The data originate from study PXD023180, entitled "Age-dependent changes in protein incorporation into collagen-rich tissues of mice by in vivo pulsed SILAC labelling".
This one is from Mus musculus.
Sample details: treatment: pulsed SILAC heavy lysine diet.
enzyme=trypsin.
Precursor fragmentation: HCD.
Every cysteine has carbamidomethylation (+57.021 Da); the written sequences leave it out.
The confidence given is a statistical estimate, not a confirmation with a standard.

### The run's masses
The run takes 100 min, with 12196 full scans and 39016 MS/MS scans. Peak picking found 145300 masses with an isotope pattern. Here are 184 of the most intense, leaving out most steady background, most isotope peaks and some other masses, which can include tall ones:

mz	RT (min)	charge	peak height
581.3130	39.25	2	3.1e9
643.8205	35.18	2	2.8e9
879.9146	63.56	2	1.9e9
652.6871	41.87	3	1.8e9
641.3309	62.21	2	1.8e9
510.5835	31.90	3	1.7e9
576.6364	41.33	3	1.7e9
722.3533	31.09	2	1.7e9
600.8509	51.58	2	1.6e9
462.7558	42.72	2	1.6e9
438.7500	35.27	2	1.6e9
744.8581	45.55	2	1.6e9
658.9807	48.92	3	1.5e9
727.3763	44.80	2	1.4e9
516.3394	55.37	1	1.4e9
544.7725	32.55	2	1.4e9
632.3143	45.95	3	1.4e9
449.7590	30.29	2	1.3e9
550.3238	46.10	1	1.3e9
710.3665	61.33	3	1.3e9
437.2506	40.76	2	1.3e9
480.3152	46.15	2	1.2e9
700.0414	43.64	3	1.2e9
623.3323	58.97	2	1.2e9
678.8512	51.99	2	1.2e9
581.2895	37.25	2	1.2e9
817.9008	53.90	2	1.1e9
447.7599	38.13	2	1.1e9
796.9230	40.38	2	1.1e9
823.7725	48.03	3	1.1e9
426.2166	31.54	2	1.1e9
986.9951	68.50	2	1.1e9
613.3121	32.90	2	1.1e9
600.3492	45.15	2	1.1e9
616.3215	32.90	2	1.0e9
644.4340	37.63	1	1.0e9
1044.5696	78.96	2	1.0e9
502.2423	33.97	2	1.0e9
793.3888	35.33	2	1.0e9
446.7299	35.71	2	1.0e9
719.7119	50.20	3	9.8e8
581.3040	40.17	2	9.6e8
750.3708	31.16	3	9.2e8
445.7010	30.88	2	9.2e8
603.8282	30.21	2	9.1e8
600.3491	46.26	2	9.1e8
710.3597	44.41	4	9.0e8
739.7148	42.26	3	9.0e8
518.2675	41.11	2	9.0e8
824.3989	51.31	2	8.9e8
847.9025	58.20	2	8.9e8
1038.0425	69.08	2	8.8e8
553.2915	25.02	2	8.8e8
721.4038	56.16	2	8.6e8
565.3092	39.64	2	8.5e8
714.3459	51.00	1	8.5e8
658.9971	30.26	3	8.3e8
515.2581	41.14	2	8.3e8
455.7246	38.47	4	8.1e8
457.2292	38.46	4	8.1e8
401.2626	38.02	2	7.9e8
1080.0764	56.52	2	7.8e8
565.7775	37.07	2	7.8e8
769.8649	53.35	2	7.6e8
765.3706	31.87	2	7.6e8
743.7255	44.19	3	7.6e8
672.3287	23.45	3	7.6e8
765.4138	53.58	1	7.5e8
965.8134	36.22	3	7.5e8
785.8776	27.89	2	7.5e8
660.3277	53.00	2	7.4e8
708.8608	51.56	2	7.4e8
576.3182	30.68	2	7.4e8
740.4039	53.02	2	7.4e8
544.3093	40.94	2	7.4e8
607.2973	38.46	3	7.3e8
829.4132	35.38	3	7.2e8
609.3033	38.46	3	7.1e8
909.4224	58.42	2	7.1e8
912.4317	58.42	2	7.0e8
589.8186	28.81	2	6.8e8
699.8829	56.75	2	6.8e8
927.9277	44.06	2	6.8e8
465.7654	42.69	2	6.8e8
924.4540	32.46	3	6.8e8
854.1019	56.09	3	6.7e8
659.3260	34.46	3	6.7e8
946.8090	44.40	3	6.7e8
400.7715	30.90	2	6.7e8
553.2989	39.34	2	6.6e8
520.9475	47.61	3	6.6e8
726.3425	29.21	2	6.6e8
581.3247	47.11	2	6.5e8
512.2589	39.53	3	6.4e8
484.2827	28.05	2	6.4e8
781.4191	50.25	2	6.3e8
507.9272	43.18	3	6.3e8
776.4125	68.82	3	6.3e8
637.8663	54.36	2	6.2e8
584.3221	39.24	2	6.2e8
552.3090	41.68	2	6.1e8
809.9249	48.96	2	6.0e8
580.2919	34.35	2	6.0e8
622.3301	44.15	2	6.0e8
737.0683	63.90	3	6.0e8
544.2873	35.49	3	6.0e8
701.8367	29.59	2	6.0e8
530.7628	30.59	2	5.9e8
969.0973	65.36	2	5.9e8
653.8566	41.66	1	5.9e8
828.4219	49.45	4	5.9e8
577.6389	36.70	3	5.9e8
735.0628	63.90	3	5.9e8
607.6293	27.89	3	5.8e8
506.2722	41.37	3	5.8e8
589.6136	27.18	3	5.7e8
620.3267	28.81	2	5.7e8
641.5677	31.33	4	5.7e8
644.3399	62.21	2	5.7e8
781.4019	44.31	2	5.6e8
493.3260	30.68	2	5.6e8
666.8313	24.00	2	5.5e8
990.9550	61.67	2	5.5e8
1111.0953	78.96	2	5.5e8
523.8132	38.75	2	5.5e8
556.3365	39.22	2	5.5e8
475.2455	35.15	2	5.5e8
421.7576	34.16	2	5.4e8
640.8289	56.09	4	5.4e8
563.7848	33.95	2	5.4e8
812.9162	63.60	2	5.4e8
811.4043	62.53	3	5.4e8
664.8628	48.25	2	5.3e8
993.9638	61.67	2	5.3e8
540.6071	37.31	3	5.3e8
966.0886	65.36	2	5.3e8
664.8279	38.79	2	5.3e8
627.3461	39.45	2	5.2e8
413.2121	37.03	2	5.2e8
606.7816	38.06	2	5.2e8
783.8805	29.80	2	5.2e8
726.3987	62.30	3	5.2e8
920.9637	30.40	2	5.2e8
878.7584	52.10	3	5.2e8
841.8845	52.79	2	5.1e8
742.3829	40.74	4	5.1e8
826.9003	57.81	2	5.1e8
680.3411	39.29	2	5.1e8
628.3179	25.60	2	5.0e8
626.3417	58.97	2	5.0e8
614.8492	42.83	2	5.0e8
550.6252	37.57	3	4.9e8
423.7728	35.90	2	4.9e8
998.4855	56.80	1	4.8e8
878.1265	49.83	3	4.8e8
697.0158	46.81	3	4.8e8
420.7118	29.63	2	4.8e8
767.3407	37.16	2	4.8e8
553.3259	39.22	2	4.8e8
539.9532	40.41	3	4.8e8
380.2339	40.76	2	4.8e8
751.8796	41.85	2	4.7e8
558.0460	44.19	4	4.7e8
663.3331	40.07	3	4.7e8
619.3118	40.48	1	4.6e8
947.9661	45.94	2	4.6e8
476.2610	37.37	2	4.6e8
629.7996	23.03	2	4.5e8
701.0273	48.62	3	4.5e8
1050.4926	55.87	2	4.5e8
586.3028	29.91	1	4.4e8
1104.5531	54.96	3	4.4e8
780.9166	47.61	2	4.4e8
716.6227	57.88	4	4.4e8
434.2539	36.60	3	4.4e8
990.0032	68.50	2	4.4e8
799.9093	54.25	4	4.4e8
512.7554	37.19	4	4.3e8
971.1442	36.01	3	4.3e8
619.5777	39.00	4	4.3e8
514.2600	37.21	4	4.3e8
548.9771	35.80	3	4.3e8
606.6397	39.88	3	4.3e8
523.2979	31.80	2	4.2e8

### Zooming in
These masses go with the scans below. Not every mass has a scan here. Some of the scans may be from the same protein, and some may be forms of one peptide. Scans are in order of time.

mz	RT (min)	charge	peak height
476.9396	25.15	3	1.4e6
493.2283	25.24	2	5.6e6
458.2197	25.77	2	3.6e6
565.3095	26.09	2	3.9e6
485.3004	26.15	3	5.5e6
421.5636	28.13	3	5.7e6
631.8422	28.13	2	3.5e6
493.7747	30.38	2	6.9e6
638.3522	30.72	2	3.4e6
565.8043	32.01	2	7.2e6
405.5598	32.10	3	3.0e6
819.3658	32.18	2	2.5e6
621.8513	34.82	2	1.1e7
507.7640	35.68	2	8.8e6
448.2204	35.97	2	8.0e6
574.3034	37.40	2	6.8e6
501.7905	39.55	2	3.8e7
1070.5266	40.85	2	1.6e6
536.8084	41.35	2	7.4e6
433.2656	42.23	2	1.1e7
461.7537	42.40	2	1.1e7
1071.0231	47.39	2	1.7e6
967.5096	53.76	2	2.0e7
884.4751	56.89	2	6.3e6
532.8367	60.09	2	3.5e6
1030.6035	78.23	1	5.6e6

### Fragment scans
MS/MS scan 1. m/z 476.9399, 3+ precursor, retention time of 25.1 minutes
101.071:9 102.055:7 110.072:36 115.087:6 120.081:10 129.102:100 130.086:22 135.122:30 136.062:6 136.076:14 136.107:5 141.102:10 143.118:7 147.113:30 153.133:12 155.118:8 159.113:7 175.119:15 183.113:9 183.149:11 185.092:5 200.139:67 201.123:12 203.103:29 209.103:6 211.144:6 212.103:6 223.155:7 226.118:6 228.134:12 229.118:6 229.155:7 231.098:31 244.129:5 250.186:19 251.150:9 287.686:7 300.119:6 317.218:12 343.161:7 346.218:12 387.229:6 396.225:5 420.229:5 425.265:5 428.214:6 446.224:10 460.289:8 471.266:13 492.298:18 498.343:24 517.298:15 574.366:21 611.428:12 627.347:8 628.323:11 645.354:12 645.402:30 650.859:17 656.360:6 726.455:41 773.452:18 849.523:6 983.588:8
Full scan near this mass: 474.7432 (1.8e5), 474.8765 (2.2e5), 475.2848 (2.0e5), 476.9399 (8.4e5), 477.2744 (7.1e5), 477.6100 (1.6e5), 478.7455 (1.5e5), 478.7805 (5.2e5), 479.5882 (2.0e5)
Peak labels: 147.113 [y_1 +K], 317.218 [y_3 +GI], 159.113 [y_3++], 517.298 [y_5 +AE], 645.354 [y_6 +Q], 773.452 [y_7 +K], 387.229 [y_7++], 983.588 [y_9 +PI], 492.298 [y_9++], 650.859 [y_12++ +DTT], 244.129 [b_2 +KD], 446.224 [b_4 +TT], 656.360 [b_6 +PI], 129.102 [y_1-H2O], 130.086 [y_1-NH3], 627.347 [y_6-H2O], 226.118 [b_2-H2O], 428.214 [b_4-H2O], 471.266 [parent-NH3+++], 101.071 [Imm-Q], 102.055 [Imm-E]
Best hit: KDTTPIKQAEGIK
Estimated confidence: 99%
Could also be: none

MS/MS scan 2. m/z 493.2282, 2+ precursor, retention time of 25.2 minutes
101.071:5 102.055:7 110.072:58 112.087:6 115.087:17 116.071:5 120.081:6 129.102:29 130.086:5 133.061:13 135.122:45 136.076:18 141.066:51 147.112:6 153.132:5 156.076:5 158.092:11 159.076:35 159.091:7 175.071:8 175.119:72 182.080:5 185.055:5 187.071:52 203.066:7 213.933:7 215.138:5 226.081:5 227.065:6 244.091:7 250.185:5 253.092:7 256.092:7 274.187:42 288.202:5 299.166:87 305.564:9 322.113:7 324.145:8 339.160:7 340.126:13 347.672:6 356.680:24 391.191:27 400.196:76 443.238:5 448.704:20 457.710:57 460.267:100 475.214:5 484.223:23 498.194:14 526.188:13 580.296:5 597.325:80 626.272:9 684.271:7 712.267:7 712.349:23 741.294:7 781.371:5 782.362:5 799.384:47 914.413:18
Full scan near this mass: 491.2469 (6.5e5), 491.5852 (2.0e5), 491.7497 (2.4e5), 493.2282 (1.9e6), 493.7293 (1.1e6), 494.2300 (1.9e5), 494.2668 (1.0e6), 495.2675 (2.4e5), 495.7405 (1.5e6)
Peak labels: 175.119 [y_1 +R], 274.187 [y_2 +V], 460.267 [y_3 +W], 597.325 [y_4 +H], 299.166 [y_4++], 712.349 [y_5 +D], 356.680 [y_5++], 799.384 [y_6 +S], 400.196 [y_6++], 914.413 [y_7 +D], 457.710 [y_7++], 187.071 [b_2 +AD], 526.188 [b_5 +SDH], 712.267 [b_6 +W], 158.092 [y_1-NH3], 443.238 [y_3-NH3], 580.296 [y_4-NH3], 347.672 [y_5-H2O++], 781.371 [y_6-H2O], 782.362 [y_6-NH3], 391.191 [y_6-H2O++], 448.704 [y_7-H2O++], 256.092 [b_3-H2O], 159.076 [a_2], 498.194 [a_5], 684.271 [a_6], 484.223 [parent-H2O++], 175.071 [DS-CO internal], 185.055 [DS-H2O internal], 203.066 [DS internal], 253.092 [DH internal], 322.113 [SDH-H2O internal], 324.145 [HW internal], 340.126 [SDH internal], 110.072 [Imm-H], 112.087 [Imm-R-NH3], 159.091 [Imm-W]
Best hit: ADSDHWVR
Estimated confidence: 99%
Could also be: none

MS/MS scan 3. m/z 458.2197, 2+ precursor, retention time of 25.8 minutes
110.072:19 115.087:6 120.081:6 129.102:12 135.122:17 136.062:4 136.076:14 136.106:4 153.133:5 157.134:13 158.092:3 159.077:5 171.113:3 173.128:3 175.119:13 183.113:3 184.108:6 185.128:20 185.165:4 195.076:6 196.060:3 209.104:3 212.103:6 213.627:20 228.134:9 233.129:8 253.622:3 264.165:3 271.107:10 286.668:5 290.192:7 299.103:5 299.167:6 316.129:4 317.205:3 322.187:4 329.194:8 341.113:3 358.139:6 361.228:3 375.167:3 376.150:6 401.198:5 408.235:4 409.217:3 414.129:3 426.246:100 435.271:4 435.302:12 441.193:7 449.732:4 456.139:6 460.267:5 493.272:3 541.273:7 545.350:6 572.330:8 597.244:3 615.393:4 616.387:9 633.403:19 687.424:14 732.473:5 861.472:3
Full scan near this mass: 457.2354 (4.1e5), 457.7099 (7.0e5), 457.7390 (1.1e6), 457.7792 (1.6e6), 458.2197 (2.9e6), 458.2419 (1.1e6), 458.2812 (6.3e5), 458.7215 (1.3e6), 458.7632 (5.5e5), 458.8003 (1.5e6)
Peak labels: 175.119 [y_1 +R], 329.194 [y_3 +PG], 426.246 [y_4 +P], 213.627 [y_4++], 541.273 [y_5 +D], 401.198 [y_7++ +PY], 212.103 [b_2 +NP], 375.167 [b_3 +Y], 158.092 [y_1-NH3], 408.235 [y_4-H2O], 409.217 [y_4-NH3], 195.076 [b_2-NH3], 358.139 [b_3-NH3], 184.108 [a_2], 376.150 [PYD internal], 136.076 [Imm-Y]
Best hit: NPYDPPGR
Estimated confidence: 99%
Could also be: none

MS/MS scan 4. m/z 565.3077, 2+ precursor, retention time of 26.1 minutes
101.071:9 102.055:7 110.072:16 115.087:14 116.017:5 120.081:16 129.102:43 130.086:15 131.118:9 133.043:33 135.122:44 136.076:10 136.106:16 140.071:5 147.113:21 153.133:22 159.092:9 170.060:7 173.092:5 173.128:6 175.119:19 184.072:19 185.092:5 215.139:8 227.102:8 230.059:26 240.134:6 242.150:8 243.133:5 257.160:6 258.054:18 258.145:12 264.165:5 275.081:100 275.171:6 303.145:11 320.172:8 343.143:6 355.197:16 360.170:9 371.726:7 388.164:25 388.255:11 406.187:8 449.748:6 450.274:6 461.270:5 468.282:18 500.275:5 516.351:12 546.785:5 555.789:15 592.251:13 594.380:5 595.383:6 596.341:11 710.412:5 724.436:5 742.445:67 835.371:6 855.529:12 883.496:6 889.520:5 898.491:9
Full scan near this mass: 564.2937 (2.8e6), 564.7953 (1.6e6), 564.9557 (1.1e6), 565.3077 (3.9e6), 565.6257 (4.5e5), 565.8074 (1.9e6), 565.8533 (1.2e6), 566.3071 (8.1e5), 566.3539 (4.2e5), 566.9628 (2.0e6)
Peak labels: 147.113 [y_1 +K], 275.171 [y_2 +Q], 388.255 [y_3 +L], 516.351 [y_4 +K], 742.445 [y_6 +PE], 371.726 [y_6++], 855.529 [y_7 +L], 275.081 [b_2 +CN], 388.164 [b_3 +L], 129.102 [y_1-H2O], 130.086 [y_1-NH3], 257.160 [y_2-H2O], 258.145 [y_2-NH3], 724.436 [y_6-H2O], 258.054 [b_2-NH3], 133.043 [a_1], 360.170 [a_3], 355.197 [PEK internal], 468.282 [LPEK internal], 596.341 [PEKLQ internal], 101.071 [Imm-Q], 102.055 [Imm-E]
Best hit: CNLPEKLQK
Estimated confidence: 99%
Could also be: none

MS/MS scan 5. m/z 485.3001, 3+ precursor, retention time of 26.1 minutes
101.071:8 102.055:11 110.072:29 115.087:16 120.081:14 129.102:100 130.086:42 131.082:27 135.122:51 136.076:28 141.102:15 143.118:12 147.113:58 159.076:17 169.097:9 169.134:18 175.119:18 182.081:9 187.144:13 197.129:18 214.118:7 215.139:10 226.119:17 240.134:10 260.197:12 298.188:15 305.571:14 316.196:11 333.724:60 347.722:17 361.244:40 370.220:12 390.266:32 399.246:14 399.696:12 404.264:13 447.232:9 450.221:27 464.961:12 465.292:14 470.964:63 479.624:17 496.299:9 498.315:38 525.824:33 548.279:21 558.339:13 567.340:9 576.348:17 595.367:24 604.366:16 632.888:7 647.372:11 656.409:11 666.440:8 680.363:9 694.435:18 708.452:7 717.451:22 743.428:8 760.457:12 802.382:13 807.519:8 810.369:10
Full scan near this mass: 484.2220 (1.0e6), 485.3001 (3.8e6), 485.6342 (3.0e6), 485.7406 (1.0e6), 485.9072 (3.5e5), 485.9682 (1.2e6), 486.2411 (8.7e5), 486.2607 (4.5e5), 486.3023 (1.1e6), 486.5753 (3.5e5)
Peak labels: 147.113 [y_1 +K], 260.197 [y_2 +L], 361.244 [y_3 +T], 647.372 [y_5 +ER[Deamidated]], 760.457 [y_6 +I], 214.118 [b_2 +VN], 370.220 [b_3 +R], 498.315 [b_4 +K], 595.367 [b_5 +P], 298.188 [b_5++], 694.435 [b_6 +V], 347.722 [b_6++], 807.519 [b_7 +I], 404.264 [b_7++], 129.102 [y_1-H2O], 130.086 [y_1-NH3], 743.428 [y_6-NH3], 666.440 [a_6], 479.624 [parent-NH3+++], 399.246 [NRK internal], 496.299 [NRKP internal], 102.055 [Imm-E]
Best hit: VNRKPVIER[Deamidated]TLK
Estimated confidence: 90%
Could also be: none

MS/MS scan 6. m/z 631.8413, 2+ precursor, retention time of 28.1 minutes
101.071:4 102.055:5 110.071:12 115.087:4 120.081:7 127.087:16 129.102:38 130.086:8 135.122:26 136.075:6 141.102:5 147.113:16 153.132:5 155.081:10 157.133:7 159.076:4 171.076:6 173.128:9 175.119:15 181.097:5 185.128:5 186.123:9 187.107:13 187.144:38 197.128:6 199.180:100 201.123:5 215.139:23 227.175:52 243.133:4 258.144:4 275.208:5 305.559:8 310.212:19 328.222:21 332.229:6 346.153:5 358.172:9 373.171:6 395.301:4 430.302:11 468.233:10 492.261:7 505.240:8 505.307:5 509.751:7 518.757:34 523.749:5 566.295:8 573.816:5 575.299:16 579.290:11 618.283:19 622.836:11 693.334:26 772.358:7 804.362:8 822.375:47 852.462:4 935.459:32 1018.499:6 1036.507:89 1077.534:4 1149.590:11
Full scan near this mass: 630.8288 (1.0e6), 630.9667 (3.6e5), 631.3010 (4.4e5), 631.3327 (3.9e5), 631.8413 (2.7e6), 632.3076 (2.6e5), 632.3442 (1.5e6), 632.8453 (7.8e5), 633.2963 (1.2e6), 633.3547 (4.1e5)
Peak labels: 147.113 [y_1 +K], 275.208 [y_2 +K], 332.229 [y_3 +G], 492.261 [y_4 +C], 579.290 [y_5 +S], 693.334 [y_6 +N], 822.375 [y_7 +E], 935.459 [y_8 +L], 468.233 [y_8++], 1036.507 [y_9 +T], 518.757 [y_9++], 1149.590 [y_10 +L], 575.299 [y_10++], 227.175 [b_2 +IL], 328.222 [b_3 +T], 129.102 [y_1-H2O], 130.086 [y_1-NH3], 804.362 [y_7-H2O], 1018.499 [y_9-H2O], 509.751 [y_9-H2O++], 566.295 [y_10-H2O++], 310.212 [b_3-H2O], 199.180 [a_2], 622.836 [parent-H2O++], 186.123 [GK internal], 187.144 [LT-CO internal], 197.128 [LT-H2O internal], 215.139 [LT internal], 243.133 [LE internal], 346.153 [CGK internal], 102.055 [Imm-E]
Best hit: ILTLENSCGKK
Estimated confidence: 99%
Could also be: none

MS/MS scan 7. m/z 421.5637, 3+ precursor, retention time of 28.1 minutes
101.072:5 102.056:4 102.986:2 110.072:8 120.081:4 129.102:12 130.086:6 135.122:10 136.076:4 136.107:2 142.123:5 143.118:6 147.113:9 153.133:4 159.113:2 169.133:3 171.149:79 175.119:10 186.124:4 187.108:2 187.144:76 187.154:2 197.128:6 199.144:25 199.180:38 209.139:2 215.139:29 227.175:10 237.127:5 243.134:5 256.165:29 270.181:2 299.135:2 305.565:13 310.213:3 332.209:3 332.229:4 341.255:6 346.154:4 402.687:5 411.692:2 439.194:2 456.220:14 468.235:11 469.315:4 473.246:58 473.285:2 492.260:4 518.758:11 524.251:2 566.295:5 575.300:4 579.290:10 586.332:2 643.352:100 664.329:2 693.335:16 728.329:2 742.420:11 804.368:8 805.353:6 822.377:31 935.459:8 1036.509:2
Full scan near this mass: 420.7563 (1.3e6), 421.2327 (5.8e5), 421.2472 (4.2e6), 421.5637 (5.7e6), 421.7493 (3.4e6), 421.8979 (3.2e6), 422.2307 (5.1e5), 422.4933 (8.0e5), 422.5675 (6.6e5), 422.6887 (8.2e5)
The same neutral mass as scan 6, in a different charge state and at about the same time. Recurring here: scan 6's y_5, y_6, y_7, y_8, y_8++, y_9, y_9++ and y_10++.
Peak labels: 147.113 [y_1 +K], 332.229 [y_3 +GK], 492.260 [y_4 +C], 579.290 [y_5 +S], 693.335 [y_6 +N], 822.377 [y_7 +E], 411.692 [y_7++], 935.459 [y_8 +L], 468.235 [y_8++], 1036.509 [y_9 +T], 518.758 [y_9++], 575.300 [y_10++ +L], 227.175 [b_2 +IL], 129.102 [y_1-H2O], 130.086 [y_1-NH3], 804.368 [y_7-H2O], 805.353 [y_7-NH3], 402.687 [y_7-H2O++], 566.295 [y_10-H2O++], 310.213 [b_3-H2O], 199.180 [a_2], 346.154 [CGK internal], 102.056 [Imm-E]
Best hit: ILTLENSCGKK
Estimated confidence: 99%
Could also be: none

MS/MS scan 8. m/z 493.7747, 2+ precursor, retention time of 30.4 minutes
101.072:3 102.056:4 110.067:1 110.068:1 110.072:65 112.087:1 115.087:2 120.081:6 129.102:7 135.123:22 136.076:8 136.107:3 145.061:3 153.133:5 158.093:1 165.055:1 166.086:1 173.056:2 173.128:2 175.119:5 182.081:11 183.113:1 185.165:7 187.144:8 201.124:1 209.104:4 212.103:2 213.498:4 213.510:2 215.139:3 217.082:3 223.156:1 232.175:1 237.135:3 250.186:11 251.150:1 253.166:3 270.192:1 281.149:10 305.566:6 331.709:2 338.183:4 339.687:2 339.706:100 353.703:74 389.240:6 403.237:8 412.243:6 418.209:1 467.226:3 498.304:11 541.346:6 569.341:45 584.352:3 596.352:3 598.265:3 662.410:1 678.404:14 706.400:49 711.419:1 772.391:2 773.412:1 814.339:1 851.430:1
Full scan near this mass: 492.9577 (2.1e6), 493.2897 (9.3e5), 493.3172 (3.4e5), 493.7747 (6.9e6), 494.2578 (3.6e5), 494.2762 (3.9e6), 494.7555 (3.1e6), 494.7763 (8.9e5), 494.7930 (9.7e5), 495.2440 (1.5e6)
Peak labels: 182.081 [y_1 +Y], 281.149 [y_2 +V], 418.209 [y_3 +H], 270.192 [b_2 +LR], 498.304 [b_4 +VE], 569.341 [b_5 +A], 706.400 [b_6 +H], 353.703 [b_6++], 403.237 [b_7++ +V], 253.166 [b_2-NH3], 541.346 [a_5], 678.404 [a_6], 209.104 [AH internal], 237.135 [HV internal], 102.056 [Imm-E], 110.072 [Imm-H], 112.087 [Imm-R-NH3], 136.076 [Imm-Y]
Best hit: LRVEAHVY
Estimated confidence: 95%
Could also be: none

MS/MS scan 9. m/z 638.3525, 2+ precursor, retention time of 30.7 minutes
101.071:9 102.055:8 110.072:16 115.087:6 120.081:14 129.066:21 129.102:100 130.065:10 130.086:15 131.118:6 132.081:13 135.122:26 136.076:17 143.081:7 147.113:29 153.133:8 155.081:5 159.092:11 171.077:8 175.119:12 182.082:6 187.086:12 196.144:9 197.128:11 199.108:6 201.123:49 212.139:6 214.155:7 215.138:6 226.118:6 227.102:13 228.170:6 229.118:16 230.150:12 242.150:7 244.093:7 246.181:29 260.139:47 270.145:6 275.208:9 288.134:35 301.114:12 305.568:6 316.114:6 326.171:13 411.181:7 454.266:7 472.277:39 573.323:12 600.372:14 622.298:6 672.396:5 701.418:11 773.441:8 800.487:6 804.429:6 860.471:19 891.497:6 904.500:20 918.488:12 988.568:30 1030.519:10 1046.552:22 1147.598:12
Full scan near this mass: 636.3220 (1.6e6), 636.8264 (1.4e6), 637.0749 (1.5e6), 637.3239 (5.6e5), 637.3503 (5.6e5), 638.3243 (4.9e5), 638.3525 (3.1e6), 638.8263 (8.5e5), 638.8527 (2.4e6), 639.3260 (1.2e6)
Peak labels: 147.113 [y_1 +K], 246.181 [y_2 +V], 472.277 [y_4 +PE], 573.323 [y_5 +T], 672.396 [y_6 +V], 773.441 [y_7 +T], 860.471 [y_8 +S], 1046.552 [y_9 +W], 1147.598 [y_10 +T], 230.150 [b_2 +KT], 804.429 [b_7], 1030.519 [b_9 +PE], 129.102 [y_1-H2O], 130.086 [y_1-NH3], 228.170 [y_2-H2O], 454.266 [y_4-H2O], 212.139 [b_2-H2O], 326.171 [PEV internal], 102.055 [Imm-E], 159.092 [Imm-W]
Best hit: KTWSTVTPEVK
Estimated confidence: 99%
Could also be: none

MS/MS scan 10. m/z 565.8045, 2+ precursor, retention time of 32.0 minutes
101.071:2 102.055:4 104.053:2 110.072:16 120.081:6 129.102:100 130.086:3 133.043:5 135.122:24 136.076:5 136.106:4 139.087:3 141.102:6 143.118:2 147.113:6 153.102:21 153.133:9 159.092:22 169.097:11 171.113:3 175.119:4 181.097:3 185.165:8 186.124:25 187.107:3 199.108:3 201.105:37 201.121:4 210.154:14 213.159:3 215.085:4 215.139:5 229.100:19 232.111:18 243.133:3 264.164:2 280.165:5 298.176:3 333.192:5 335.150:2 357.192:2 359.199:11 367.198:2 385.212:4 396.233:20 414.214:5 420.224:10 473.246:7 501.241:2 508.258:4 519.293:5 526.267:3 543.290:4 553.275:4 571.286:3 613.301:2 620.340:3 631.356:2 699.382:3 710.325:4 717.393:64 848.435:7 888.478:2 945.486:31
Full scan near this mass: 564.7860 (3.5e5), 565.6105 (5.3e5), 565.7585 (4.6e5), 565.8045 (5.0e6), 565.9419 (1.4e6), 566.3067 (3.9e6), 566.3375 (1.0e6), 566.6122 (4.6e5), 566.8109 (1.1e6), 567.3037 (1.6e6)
Peak labels: 147.113 [y_1 +K], 333.192 [y_2 +W], 420.224 [y_3 +S], 519.293 [y_4 +V], 620.340 [y_5 +T], 717.393 [y_6 +P], 359.199 [y_6++], 848.435 [y_7 +M], 945.486 [y_8 +P], 473.246 [y_8++], 186.124 [b_2 +GK], 414.214 [b_4 +PM], 129.102 [y_1-H2O], 130.086 [y_1-NH3], 699.382 [y_6-H2O], 169.097 [b_2-NH3], 280.165 [PTV-H2O internal], 298.176 [PTV internal], 526.267 [PMPTV internal], 571.286 [PTVSW internal], 613.301 [PMPTVS internal], 104.053 [Imm-M], 159.092 [Imm-W]
Best hit: GKPMPTVSWK
Estimated confidence: 99%
Could also be: none

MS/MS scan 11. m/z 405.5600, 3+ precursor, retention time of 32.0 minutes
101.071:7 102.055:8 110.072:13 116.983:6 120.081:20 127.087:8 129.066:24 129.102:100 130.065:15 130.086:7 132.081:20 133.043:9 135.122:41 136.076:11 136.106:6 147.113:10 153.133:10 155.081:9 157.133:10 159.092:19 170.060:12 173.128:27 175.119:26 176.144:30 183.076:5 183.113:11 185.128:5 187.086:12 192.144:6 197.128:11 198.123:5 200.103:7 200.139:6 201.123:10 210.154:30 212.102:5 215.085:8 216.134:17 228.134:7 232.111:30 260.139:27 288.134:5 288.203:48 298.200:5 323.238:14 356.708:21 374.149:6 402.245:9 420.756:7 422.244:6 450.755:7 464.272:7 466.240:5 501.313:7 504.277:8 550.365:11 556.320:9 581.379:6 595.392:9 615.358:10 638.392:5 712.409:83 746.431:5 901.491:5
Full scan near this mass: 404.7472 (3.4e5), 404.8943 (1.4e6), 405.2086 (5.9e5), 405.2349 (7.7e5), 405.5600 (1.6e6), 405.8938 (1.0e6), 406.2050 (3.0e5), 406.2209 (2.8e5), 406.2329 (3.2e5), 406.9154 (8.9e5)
Peak labels: 175.119 [y_1 +R], 288.203 [y_2 +L], 402.245 [y_3 +N], 501.313 [y_4 +V], 615.358 [y_5 +N], 712.409 [y_6 +P], 356.708 [y_6++], 420.756 [y_7++ +K], 464.272 [y_8++ +S], 288.134 [b_2 +TW], 260.139 [a_2], 159.092 [Imm-W]
Best hit: TWSKPNVNLR
Estimated confidence: 99%
Could also be: none

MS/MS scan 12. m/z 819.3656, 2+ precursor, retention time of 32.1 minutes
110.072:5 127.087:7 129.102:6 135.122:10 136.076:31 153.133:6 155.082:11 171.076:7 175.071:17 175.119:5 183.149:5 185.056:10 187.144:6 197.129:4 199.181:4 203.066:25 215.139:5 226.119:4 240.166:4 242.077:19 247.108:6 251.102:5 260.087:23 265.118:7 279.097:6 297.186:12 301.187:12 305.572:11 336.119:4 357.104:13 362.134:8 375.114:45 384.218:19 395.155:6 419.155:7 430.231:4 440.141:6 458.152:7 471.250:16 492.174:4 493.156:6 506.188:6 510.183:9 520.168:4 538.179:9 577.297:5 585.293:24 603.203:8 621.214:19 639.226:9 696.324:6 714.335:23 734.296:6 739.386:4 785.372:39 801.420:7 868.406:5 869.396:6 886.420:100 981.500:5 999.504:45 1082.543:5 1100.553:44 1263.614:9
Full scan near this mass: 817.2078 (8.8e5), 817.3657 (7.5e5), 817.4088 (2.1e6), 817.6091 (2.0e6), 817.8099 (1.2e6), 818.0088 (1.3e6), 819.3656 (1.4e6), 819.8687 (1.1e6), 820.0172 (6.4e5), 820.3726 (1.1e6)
Peak labels: 153.133 [y_1 +K[Label:13C(6)]], 240.166 [y_2 +S], 297.186 [y_3 +G], 384.218 [y_4 +S], 471.250 [y_5 +S], 585.293 [y_6 +N], 714.335 [y_7 +E], 785.372 [y_8 +A], 886.420 [y_9 +T], 999.504 [y_10 +I], 1100.553 [y_11 +T], 1263.614 [y_12 +Y], 203.066 [b_2 +DS], 260.087 [b_3 +G], 375.114 [b_4 +D], 538.179 [b_5 +Y], 639.226 [b_6 +T], 135.122 [y_1-H2O], 696.324 [y_7-H2O], 868.406 [y_9-H2O], 869.396 [y_9-NH3], 981.500 [y_10-H2O], 1082.543 [y_11-H2O], 185.056 [b_2-H2O], 242.077 [b_3-H2O], 357.104 [b_4-H2O], 520.168 [b_5-H2O], 621.214 [b_6-H2O], 734.296 [b_7-H2O], 175.071 [a_2], 510.183 [a_5], 187.144 [TI-CO internal], 197.129 [TI-H2O internal], 215.139 [TI internal], 247.108 [YT-H2O internal], 251.102 [DY-CO internal], 265.118 [YT internal], 279.097 [DY internal], 336.119 [GDY internal], 136.076 [Imm-Y]
Best hit: DSGDYTITAENSSGSK[Label:13C(6)]
Estimated confidence: 99%
Could also be: none

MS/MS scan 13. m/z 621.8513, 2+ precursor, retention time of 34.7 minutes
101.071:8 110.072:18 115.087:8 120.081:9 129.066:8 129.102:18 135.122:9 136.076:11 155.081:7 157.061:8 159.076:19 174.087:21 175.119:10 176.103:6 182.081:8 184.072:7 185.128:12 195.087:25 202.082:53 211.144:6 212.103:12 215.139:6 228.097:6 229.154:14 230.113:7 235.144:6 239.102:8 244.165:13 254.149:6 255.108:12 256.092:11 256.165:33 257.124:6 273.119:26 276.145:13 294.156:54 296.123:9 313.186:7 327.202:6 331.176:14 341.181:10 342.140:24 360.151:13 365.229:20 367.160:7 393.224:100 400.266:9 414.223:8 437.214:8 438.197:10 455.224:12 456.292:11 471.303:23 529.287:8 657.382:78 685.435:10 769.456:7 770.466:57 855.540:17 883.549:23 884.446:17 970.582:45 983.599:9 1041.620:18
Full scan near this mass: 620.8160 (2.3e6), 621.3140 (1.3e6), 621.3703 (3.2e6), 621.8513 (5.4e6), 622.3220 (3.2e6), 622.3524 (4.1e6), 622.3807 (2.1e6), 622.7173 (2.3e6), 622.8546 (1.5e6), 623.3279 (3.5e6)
Peak labels: 244.165 [y_2 +PK], 400.266 [y_3 +R], 471.303 [y_4 +A], 657.382 [y_5 +W], 770.466 [y_6 +I], 883.549 [y_7 +L], 970.582 [y_8 +S], 1041.620 [y_9 +A], 202.082 [b_2 +NS], 273.119 [b_3 +A], 360.151 [b_4 +S], 129.102 [y_1-H2O], 184.072 [b_2-H2O], 255.108 [b_3-H2O], 256.092 [b_3-NH3], 342.140 [b_4-H2O], 455.224 [b_5-H2O], 174.087 [a_2], 159.076 [SA internal], 414.223 [WAR internal]
Best hit: NSASLIWARPK
Estimated confidence: 99%
Could also be: none

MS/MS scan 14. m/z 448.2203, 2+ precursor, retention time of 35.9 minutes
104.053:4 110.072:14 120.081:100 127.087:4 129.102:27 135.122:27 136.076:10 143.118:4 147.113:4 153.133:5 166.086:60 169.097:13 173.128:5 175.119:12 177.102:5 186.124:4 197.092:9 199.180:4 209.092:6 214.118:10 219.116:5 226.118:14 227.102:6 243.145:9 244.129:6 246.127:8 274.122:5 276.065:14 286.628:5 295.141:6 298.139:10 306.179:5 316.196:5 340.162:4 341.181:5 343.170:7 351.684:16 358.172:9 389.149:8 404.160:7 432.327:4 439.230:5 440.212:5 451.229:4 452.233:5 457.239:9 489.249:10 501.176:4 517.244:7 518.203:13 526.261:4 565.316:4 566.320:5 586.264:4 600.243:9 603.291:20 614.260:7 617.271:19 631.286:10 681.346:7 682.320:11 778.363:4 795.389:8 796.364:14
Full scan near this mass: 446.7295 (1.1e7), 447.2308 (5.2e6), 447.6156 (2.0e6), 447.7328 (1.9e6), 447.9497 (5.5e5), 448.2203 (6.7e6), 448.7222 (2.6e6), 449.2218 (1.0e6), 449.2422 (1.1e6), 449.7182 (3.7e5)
Peak labels: 166.086 [y_1 +F], 682.320 [y_5], 796.364 [y_6 +N], 214.118 [b_2 +VN], 457.239 [b_4 +KD], 617.271 [b_5 +C], 197.092 [b_2-NH3], 439.230 [b_4-H2O], 440.212 [b_4-NH3], 600.243 [b_5-NH3], 186.124 [a_2], 358.172 [NKD internal], 389.149 [DCI internal], 404.160 [KDC internal], 517.244 [KDCI internal], 518.203 [NKDC internal], 120.081 [Imm-F]
Best hit: VNKDCIF
Estimated confidence: 98%
Could also be: none

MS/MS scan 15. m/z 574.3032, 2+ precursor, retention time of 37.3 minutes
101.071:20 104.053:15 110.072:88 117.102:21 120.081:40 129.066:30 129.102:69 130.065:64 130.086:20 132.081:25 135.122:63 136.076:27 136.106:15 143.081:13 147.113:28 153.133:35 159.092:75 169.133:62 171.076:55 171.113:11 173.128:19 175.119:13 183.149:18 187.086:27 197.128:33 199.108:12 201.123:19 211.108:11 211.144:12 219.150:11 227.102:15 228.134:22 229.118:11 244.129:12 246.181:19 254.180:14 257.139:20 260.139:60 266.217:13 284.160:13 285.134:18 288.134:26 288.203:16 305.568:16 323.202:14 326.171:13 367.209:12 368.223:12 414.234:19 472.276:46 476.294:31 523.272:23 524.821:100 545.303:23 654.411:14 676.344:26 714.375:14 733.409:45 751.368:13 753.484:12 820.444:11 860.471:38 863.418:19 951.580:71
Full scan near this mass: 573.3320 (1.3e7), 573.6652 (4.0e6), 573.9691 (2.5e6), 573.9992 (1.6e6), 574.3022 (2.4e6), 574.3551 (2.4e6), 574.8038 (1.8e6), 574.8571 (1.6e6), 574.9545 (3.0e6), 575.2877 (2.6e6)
Against scan 9, this peptide measures about 128.10 Da lighter. Shared peaks include that scan's y_1, y_2, y_4 and y_8.
Peak labels: 147.113 [y_1 +K], 246.181 [y_2 +V], 472.276 [y_4 +PE], 860.471 [y_8], 288.134 [b_2 +TW], 129.102 [y_1-H2O], 130.086 [y_1-NH3], 260.139 [a_2], 159.092 [Imm-W]
Best hit: TWSTVTPEVK
Estimated confidence: 70%
Could also be: none

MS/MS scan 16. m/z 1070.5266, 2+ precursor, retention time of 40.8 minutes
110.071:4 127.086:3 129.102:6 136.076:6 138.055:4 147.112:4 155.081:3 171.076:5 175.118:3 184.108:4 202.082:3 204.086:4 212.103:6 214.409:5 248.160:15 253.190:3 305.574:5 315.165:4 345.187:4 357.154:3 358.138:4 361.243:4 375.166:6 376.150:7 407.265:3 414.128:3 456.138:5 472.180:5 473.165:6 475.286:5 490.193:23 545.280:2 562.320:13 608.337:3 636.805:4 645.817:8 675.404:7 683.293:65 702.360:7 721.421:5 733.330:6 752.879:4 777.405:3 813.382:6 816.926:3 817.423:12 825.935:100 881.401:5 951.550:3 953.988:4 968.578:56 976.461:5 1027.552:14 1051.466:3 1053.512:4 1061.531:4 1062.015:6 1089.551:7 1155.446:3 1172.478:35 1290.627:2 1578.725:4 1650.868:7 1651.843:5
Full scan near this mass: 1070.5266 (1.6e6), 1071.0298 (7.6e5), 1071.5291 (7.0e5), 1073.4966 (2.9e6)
Relative to scan 3, this peptide measures about 1224.61 Da heavier. The peaks in common include that scan's b_2 and b_3. Shifted by that mass, divided by the ion's charge: scan 3's y_4 to 1650.868 (y_15 here), y_4++ to 825.935 (y_15++ here).
Peak labels: 147.112 [y_1 +K], 248.160 [y_2 +T], 361.243 [y_3 +I], 475.286 [y_4 +N], 562.320 [y_5 +S], 675.404 [y_6 +I], 968.578 [y_9 +PPV], 777.405 [y_14++], 1650.868 [y_15 +P], 825.935 [y_15++], 212.103 [b_2 +NP], 375.166 [b_3 +Y], 490.193 [b_4 +D], 1172.478 [b_10], 733.330 [b_13++ +PPV], 1578.725 [b_14 +I], 129.102 [y_1-H2O], 951.550 [y_9-NH3], 816.926 [y_15-H2O++], 817.423 [y_15-NH3++], 357.154 [b_3-H2O], 358.138 [b_3-NH3], 472.180 [b_4-H2O], 473.165 [b_4-NH3], 1155.446 [b_10-NH3], 881.401 [b_16-H2O++], 184.108 [a_2], 1061.531 [parent-H2O++], 1062.015 [parent-NH3++], 127.086 [PG-CO internal], 155.081 [PG internal], 202.082 [SN internal], 315.165 [ISN internal], 376.150 [PYD internal], 407.265 [PPVI internal], 608.337 [PPVISN internal], 683.293 [PPGRCD internal], 136.076 [Imm-Y]
Best hit: NPYDPPGRCDPPVISNITK
Estimated confidence: 99%
Could also be: none

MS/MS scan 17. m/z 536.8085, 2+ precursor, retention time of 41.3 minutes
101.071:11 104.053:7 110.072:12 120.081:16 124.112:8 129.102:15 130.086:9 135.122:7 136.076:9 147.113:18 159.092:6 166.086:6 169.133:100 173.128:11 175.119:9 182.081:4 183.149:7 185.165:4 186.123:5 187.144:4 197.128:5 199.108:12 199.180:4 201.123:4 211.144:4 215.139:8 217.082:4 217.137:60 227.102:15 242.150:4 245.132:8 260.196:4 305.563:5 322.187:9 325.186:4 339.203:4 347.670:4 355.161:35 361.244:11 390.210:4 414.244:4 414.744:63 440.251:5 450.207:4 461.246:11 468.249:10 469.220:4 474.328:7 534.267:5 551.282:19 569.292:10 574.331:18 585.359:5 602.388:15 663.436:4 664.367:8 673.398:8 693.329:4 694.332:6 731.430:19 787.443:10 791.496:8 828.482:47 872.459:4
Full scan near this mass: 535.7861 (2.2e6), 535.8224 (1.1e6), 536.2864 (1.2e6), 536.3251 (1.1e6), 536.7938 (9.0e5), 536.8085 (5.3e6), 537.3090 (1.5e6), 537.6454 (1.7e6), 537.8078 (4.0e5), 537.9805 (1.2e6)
Peak labels: 147.113 [y_1 +K], 260.196 [y_2 +I], 361.244 [y_3 +T], 474.328 [y_4 +I], 602.388 [y_5 +Q], 731.430 [y_6 +E], 828.482 [y_7 +P], 414.744 [y_7++], 245.132 [b_2 +LM], 129.102 [y_1-H2O], 130.086 [y_1-NH3], 585.359 [y_5-NH3], 217.137 [a_2], 355.161 [PEQ internal], 569.292 [PEQIT internal], 101.071 [Imm-Q], 104.053 [Imm-M]
Best hit: LMPEQITIK
Estimated confidence: 99%
Could also be: none

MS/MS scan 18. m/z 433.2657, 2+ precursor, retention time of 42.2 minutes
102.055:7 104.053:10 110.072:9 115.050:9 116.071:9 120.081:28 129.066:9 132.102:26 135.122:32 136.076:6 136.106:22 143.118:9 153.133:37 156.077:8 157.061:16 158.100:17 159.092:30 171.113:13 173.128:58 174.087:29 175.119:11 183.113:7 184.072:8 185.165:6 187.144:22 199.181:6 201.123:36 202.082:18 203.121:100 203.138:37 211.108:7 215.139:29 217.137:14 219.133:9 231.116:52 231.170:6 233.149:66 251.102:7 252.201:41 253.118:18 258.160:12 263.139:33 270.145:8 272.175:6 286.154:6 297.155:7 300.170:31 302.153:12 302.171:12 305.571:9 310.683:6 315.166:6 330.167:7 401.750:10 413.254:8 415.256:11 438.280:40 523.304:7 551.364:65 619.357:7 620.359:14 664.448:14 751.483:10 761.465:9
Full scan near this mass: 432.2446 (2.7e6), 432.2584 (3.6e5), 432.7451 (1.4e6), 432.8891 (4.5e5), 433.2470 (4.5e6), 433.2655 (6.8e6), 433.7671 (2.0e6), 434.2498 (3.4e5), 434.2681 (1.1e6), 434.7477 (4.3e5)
Peak labels: 153.133 [y_1 +K[Label:13C(6)]], 252.201 [y_2 +V], 438.280 [y_3 +W], 551.364 [y_4 +L], 664.448 [y_5 +L], 751.483 [y_6 +S], 202.082 [b_2 +NS], 315.166 [b_3 +L], 135.122 [y_1-H2O], 136.106 [y_1-NH3], 184.072 [b_2-H2O], 297.155 [b_3-H2O], 174.087 [a_2], 413.254 [LLW internal], 159.092 [Imm-W]
Best hit: NSLLWVK[Label:13C(6)]
Estimated confidence: 50%
Could also be: NSILWVK[Label:13C(6)] (confidence 50%)
Leucine and isoleucine cannot be told apart here.

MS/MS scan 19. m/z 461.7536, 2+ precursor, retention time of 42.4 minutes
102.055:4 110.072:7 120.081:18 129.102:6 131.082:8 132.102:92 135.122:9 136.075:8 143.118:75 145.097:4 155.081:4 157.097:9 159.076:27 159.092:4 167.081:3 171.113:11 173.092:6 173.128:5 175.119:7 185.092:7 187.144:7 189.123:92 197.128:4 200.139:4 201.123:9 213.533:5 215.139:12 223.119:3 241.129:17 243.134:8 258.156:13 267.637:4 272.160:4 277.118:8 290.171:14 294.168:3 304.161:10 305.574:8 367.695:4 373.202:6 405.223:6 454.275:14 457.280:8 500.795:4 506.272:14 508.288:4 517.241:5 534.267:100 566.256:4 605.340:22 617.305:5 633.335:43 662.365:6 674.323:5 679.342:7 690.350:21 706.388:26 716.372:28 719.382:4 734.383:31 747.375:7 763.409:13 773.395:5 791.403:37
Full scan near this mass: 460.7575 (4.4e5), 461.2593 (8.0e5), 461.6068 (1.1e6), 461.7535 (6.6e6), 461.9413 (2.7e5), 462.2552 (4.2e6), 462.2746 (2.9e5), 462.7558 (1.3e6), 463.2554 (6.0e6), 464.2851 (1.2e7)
Peak labels: 132.102 [y_1 +L], 189.123 [y_2 +G], 290.171 [y_3 +T], 258.156 [b_2 +TR], 405.223 [b_3 +F], 534.267 [b_4 +E], 267.637 [b_4++], 633.335 [b_5 +V], 734.383 [b_6 +T], 367.695 [b_6++], 791.403 [b_7 +G], 171.113 [y_2-H2O], 272.160 [y_3-H2O], 241.129 [b_2-NH3], 517.241 [b_4-NH3], 716.372 [b_6-H2O], 773.395 [b_7-H2O], 506.272 [a_4], 605.340 [a_5], 706.388 [a_6], 763.409 [a_7], 131.082 [TG-CO internal], 159.076 [TG internal], 173.128 [VT-CO internal], 201.123 [VT internal], 277.118 [FE internal], 102.055 [Imm-E], 120.081 [Imm-F]
Best hit: TRFEVTGL
Estimated confidence: 99%
Could also be: none

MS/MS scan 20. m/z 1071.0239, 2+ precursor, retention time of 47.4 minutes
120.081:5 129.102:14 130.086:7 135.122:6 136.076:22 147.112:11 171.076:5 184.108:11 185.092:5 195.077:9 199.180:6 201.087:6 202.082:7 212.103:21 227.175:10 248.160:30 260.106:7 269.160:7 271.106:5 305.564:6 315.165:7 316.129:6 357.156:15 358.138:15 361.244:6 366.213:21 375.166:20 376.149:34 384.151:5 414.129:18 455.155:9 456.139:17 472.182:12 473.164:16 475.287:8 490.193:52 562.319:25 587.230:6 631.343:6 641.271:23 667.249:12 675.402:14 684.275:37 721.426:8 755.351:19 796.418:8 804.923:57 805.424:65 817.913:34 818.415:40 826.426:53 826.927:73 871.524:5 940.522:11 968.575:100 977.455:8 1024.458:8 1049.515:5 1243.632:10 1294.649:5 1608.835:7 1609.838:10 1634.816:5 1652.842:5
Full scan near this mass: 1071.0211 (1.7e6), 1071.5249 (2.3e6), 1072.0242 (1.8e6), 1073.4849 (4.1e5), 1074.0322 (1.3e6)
Compared with scan 16, this peptide measures about 0.99 Da heavier. The peaks in common include scan 16's b_4, y_1, y_2, y_3, y_4, y_5, y_6 and y_9. Moved by the same mass, divided by the ion's charge: scan 16's y_15++ to 826.426.
Peak labels: 147.112 [y_1 +K], 248.160 [y_2 +T], 361.244 [y_3 +I], 475.287 [y_4 +N], 562.319 [y_5 +S], 675.402 [y_6 +I], 871.524 [y_8 +PV], 968.575 [y_9 +P], 1243.632 [y_11 +CD], 826.426 [y_15++], 212.103 [b_2 +NP], 375.166 [b_3 +Y], 490.193 [b_4 +D], 587.230 [b_10++], 129.102 [y_1-H2O], 130.086 [y_1-NH3], 1634.816 [y_15-NH3], 817.913 [y_15-NH3++], 195.077 [b_2-NH3], 357.156 [b_3-H2O], 358.138 [b_3-NH3], 472.182 [b_4-H2O], 473.164 [b_4-NH3], 184.108 [a_2], 202.082 [SN internal], 315.165 [ISN internal], 376.149 [PYD internal], 684.275 [PPGR[Deamidated]CD internal], 136.076 [Imm-Y], 818.415 [y_15-NH3++ iso1], 826.927 [y_15++ iso1]
Best hit: NPYDPPGR[Deamidated]CDPPVISNITK
Estimated confidence: 90%
Could also be: none

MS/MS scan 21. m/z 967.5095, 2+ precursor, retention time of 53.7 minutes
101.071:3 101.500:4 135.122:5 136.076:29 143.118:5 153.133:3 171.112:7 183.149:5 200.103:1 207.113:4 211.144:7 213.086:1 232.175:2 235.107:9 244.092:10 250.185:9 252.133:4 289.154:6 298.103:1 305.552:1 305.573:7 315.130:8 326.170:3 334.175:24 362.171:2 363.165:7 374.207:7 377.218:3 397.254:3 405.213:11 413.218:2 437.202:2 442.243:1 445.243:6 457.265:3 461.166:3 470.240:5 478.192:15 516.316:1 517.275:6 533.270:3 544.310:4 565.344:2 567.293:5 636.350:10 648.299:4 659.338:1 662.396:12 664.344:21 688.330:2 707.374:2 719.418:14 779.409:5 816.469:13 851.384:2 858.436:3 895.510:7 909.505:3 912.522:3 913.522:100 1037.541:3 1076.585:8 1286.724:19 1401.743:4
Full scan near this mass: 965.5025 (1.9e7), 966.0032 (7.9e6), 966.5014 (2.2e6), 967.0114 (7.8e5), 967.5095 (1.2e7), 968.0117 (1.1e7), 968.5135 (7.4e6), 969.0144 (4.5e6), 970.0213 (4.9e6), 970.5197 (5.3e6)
Peak labels: 153.133 [y_1 +K[Label:13C(6)]], 250.185 [y_2 +P], 397.254 [y_3 +F], 565.344 [y_5 +PA], 662.396 [y_6 +P], 719.418 [y_7 +G], 816.469 [y_8 +P], 913.522 [y_9 +P], 457.265 [y_9++], 1076.585 [y_10 +Y], 1286.724 [y_12 +PL], 1401.743 [y_13 +D], 171.112 [b_2 +AV], 334.175 [b_3 +Y], 405.213 [b_4 +A], 533.270 [b_5 +Q], 648.299 [b_6 +D], 858.436 [b_8 +PL], 135.122 [y_1-H2O], 232.175 [y_2-H2O], 143.118 [a_2], 377.218 [a_4], 183.149 [PL-CO internal], 200.103 [AQ internal], 207.113 [YA-CO internal], 211.144 [PL internal], 213.086 [DP internal], 235.107 [YA internal], 244.092 [QD internal], 252.133 [PPG internal], 315.130 [AQD internal], 326.170 [DPL internal], 363.165 [YAQ internal], 374.207 [PLY internal], 413.218 [PPAF internal], 478.192 [YAQD internal], 517.275 [PPGPPA internal], 567.293 [PGPPAF internal], 101.071 [Imm-Q], 136.076 [Imm-Y]
Best hit: AVYAQDPLYPPGPPAFPK[Label:13C(6)]
Estimated confidence: 99%
Could also be: none

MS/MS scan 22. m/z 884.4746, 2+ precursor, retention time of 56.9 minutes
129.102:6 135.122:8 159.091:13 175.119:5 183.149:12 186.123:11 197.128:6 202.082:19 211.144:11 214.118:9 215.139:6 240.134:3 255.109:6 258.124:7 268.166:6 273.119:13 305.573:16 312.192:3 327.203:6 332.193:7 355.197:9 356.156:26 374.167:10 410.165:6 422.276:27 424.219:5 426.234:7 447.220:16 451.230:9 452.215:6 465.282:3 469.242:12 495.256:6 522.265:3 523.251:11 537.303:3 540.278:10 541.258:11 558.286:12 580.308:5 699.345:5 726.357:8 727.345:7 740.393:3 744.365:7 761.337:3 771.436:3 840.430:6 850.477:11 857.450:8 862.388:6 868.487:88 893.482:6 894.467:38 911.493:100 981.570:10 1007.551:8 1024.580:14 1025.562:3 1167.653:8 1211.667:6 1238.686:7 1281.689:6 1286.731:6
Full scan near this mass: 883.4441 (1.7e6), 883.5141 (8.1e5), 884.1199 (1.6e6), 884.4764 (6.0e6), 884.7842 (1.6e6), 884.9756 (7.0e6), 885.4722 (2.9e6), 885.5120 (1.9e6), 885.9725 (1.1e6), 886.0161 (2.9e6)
Peak labels: 332.193 [y_4], 447.220 [y_5 +D], 911.493 [y_9], 1024.580 [y_10 +L], 1281.689 [y_12 +AW], 202.082 [b_2 +NS], 273.119 [b_3 +A], 374.167 [b_4 +T], 558.286 [b_6 +LA], 744.365 [b_7 +W], 857.450 [b_8 +L], 129.102 [y_1-H2O], 893.482 [y_9-H2O], 894.467 [y_9-NH3], 1007.551 [y_10-NH3], 255.109 [b_3-H2O], 356.156 [b_4-H2O], 469.242 [b_5-H2O], 540.278 [b_6-H2O], 541.258 [b_6-NH3], 726.357 [b_7-H2O], 727.345 [b_7-NH3], 840.430 [b_8-NH3], 183.149 [LP-CO internal], 197.128 [TL-H2O internal], 211.144 [LP internal], 215.139 [TL internal], 258.124 [AW internal], 465.282 [PPLR[Deamidated] internal], 580.308 [PPLR[Deamidated]D internal], 159.091 [Imm-W]
Best hit: NSATLAWLPPLR[Deamidated]DGGAK
Estimated confidence: 90%
Could also be: none

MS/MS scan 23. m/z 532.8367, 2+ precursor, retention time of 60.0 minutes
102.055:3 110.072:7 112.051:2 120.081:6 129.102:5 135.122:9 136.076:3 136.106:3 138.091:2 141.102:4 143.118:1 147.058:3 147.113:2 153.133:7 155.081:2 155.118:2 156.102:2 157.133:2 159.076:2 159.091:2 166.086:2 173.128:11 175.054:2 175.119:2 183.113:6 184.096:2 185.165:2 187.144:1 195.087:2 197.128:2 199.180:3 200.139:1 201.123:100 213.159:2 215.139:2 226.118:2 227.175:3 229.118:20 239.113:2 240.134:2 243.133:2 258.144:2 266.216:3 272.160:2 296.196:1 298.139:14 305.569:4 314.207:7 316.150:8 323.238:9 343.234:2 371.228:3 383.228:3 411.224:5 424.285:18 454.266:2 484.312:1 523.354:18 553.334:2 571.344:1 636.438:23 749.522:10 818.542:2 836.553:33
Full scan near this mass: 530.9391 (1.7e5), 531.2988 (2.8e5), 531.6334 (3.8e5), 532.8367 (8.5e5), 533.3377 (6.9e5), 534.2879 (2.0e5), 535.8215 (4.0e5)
Peak labels: 153.133 [y_1 +K[Label:13C(6)]], 266.216 [y_2 +L], 323.238 [y_3 +G], 424.285 [y_4 +T], 523.354 [y_5 +V], 636.438 [y_6 +I], 749.522 [y_7 +L], 836.553 [y_8 +S], 229.118 [b_2 +DL], 316.150 [b_3 +S], 135.122 [y_1-H2O], 136.106 [y_1-NH3], 818.542 [y_8-H2O], 298.139 [b_3-H2O], 411.224 [b_4-H2O], 201.123 [a_2], 159.076 [TG internal], 185.165 [IV-CO internal], 199.180 [LI-CO internal], 213.159 [IV internal], 227.175 [LI internal], 240.134 [VTG-H2O internal], 258.144 [VTG internal], 272.160 [TGL internal], 296.196 [LSL-H2O internal], 314.207 [LSL internal], 371.228 [IVTG internal]
Best hit: DLSLIVTGLK[Label:13C(6)]
Estimated confidence: 99%
Could also be: none

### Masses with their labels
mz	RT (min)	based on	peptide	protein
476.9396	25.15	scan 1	KDTTPIKQAEGIK	Ttn
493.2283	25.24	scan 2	ADSDHWVR	Ttn
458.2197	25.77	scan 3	NPYDPPGR	Ttn
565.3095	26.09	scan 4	CNLPEKLQK	Ttn
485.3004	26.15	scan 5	VNRKPVIER[Deamidated]TLK	Ttn
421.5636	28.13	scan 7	ILTLENSCGKK	Ttn
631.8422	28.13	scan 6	ILTLENSCGKK	Ttn
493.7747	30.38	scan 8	LRVEAHVY	Ttn
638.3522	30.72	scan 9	KTWSTVTPEVK	Ttn
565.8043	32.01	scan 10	GKPMPTVSWK	Ttn
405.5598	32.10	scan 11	TWSKPNVNLR	Ttn
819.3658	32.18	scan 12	DSGDYTITAENSSGSK[Label:13C(6)]	Ttn
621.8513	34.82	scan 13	NSASLIWARPK	Ttn
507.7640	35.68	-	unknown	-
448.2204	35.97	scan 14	VNKDCIF	Ttn
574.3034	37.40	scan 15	TWSTVTPEVK (uncertain)	Ttn, if the peptide is right
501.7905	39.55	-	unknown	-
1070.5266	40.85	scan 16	NPYDPPGRCDPPVISNITK	Ttn
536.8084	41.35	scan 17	LMPEQITIK	Ttn
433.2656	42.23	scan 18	NSLLWVK[Label:13C(6)] (I or L uncertain)	Ttn (or a close relative)
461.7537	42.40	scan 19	TRFEVTGL	Ttn
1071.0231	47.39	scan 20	NPYDPPGR[Deamidated]CDPPVISNITK	Ttn
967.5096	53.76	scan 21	AVYAQDPLYPPGPPAFPK[Label:13C(6)]	Ttn
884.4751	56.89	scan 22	NSATLAWLPPLR[Deamidated]DGGAK	Ttn
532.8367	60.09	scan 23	DLSLIVTGLK[Label:13C(6)]	Ttn
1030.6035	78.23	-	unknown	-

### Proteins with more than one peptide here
- Scans 1, 2, 3, 4, 5, 6, 7, 8, 9, 10, 11, 12, 13, 14, 16, 17, 18, 19, 20, 21, 22 and 23: 20 peptides of Titin (Ttn, A2ASS6). These scans cover residues 20532-20542, 20602-20618, 20644-20653, 20692-20700, 20705-20712, 20892-20898, 20923-20929, 20993-21003, 21110-21132, 21151-21166, 21272-21290, 21326-21337, 21368-21385, 21419-21443, 21515-21524 and 21554-21564 of its 35213 residues. 1 of the peptides could also come from a close relative. Scan 15 may belong here too.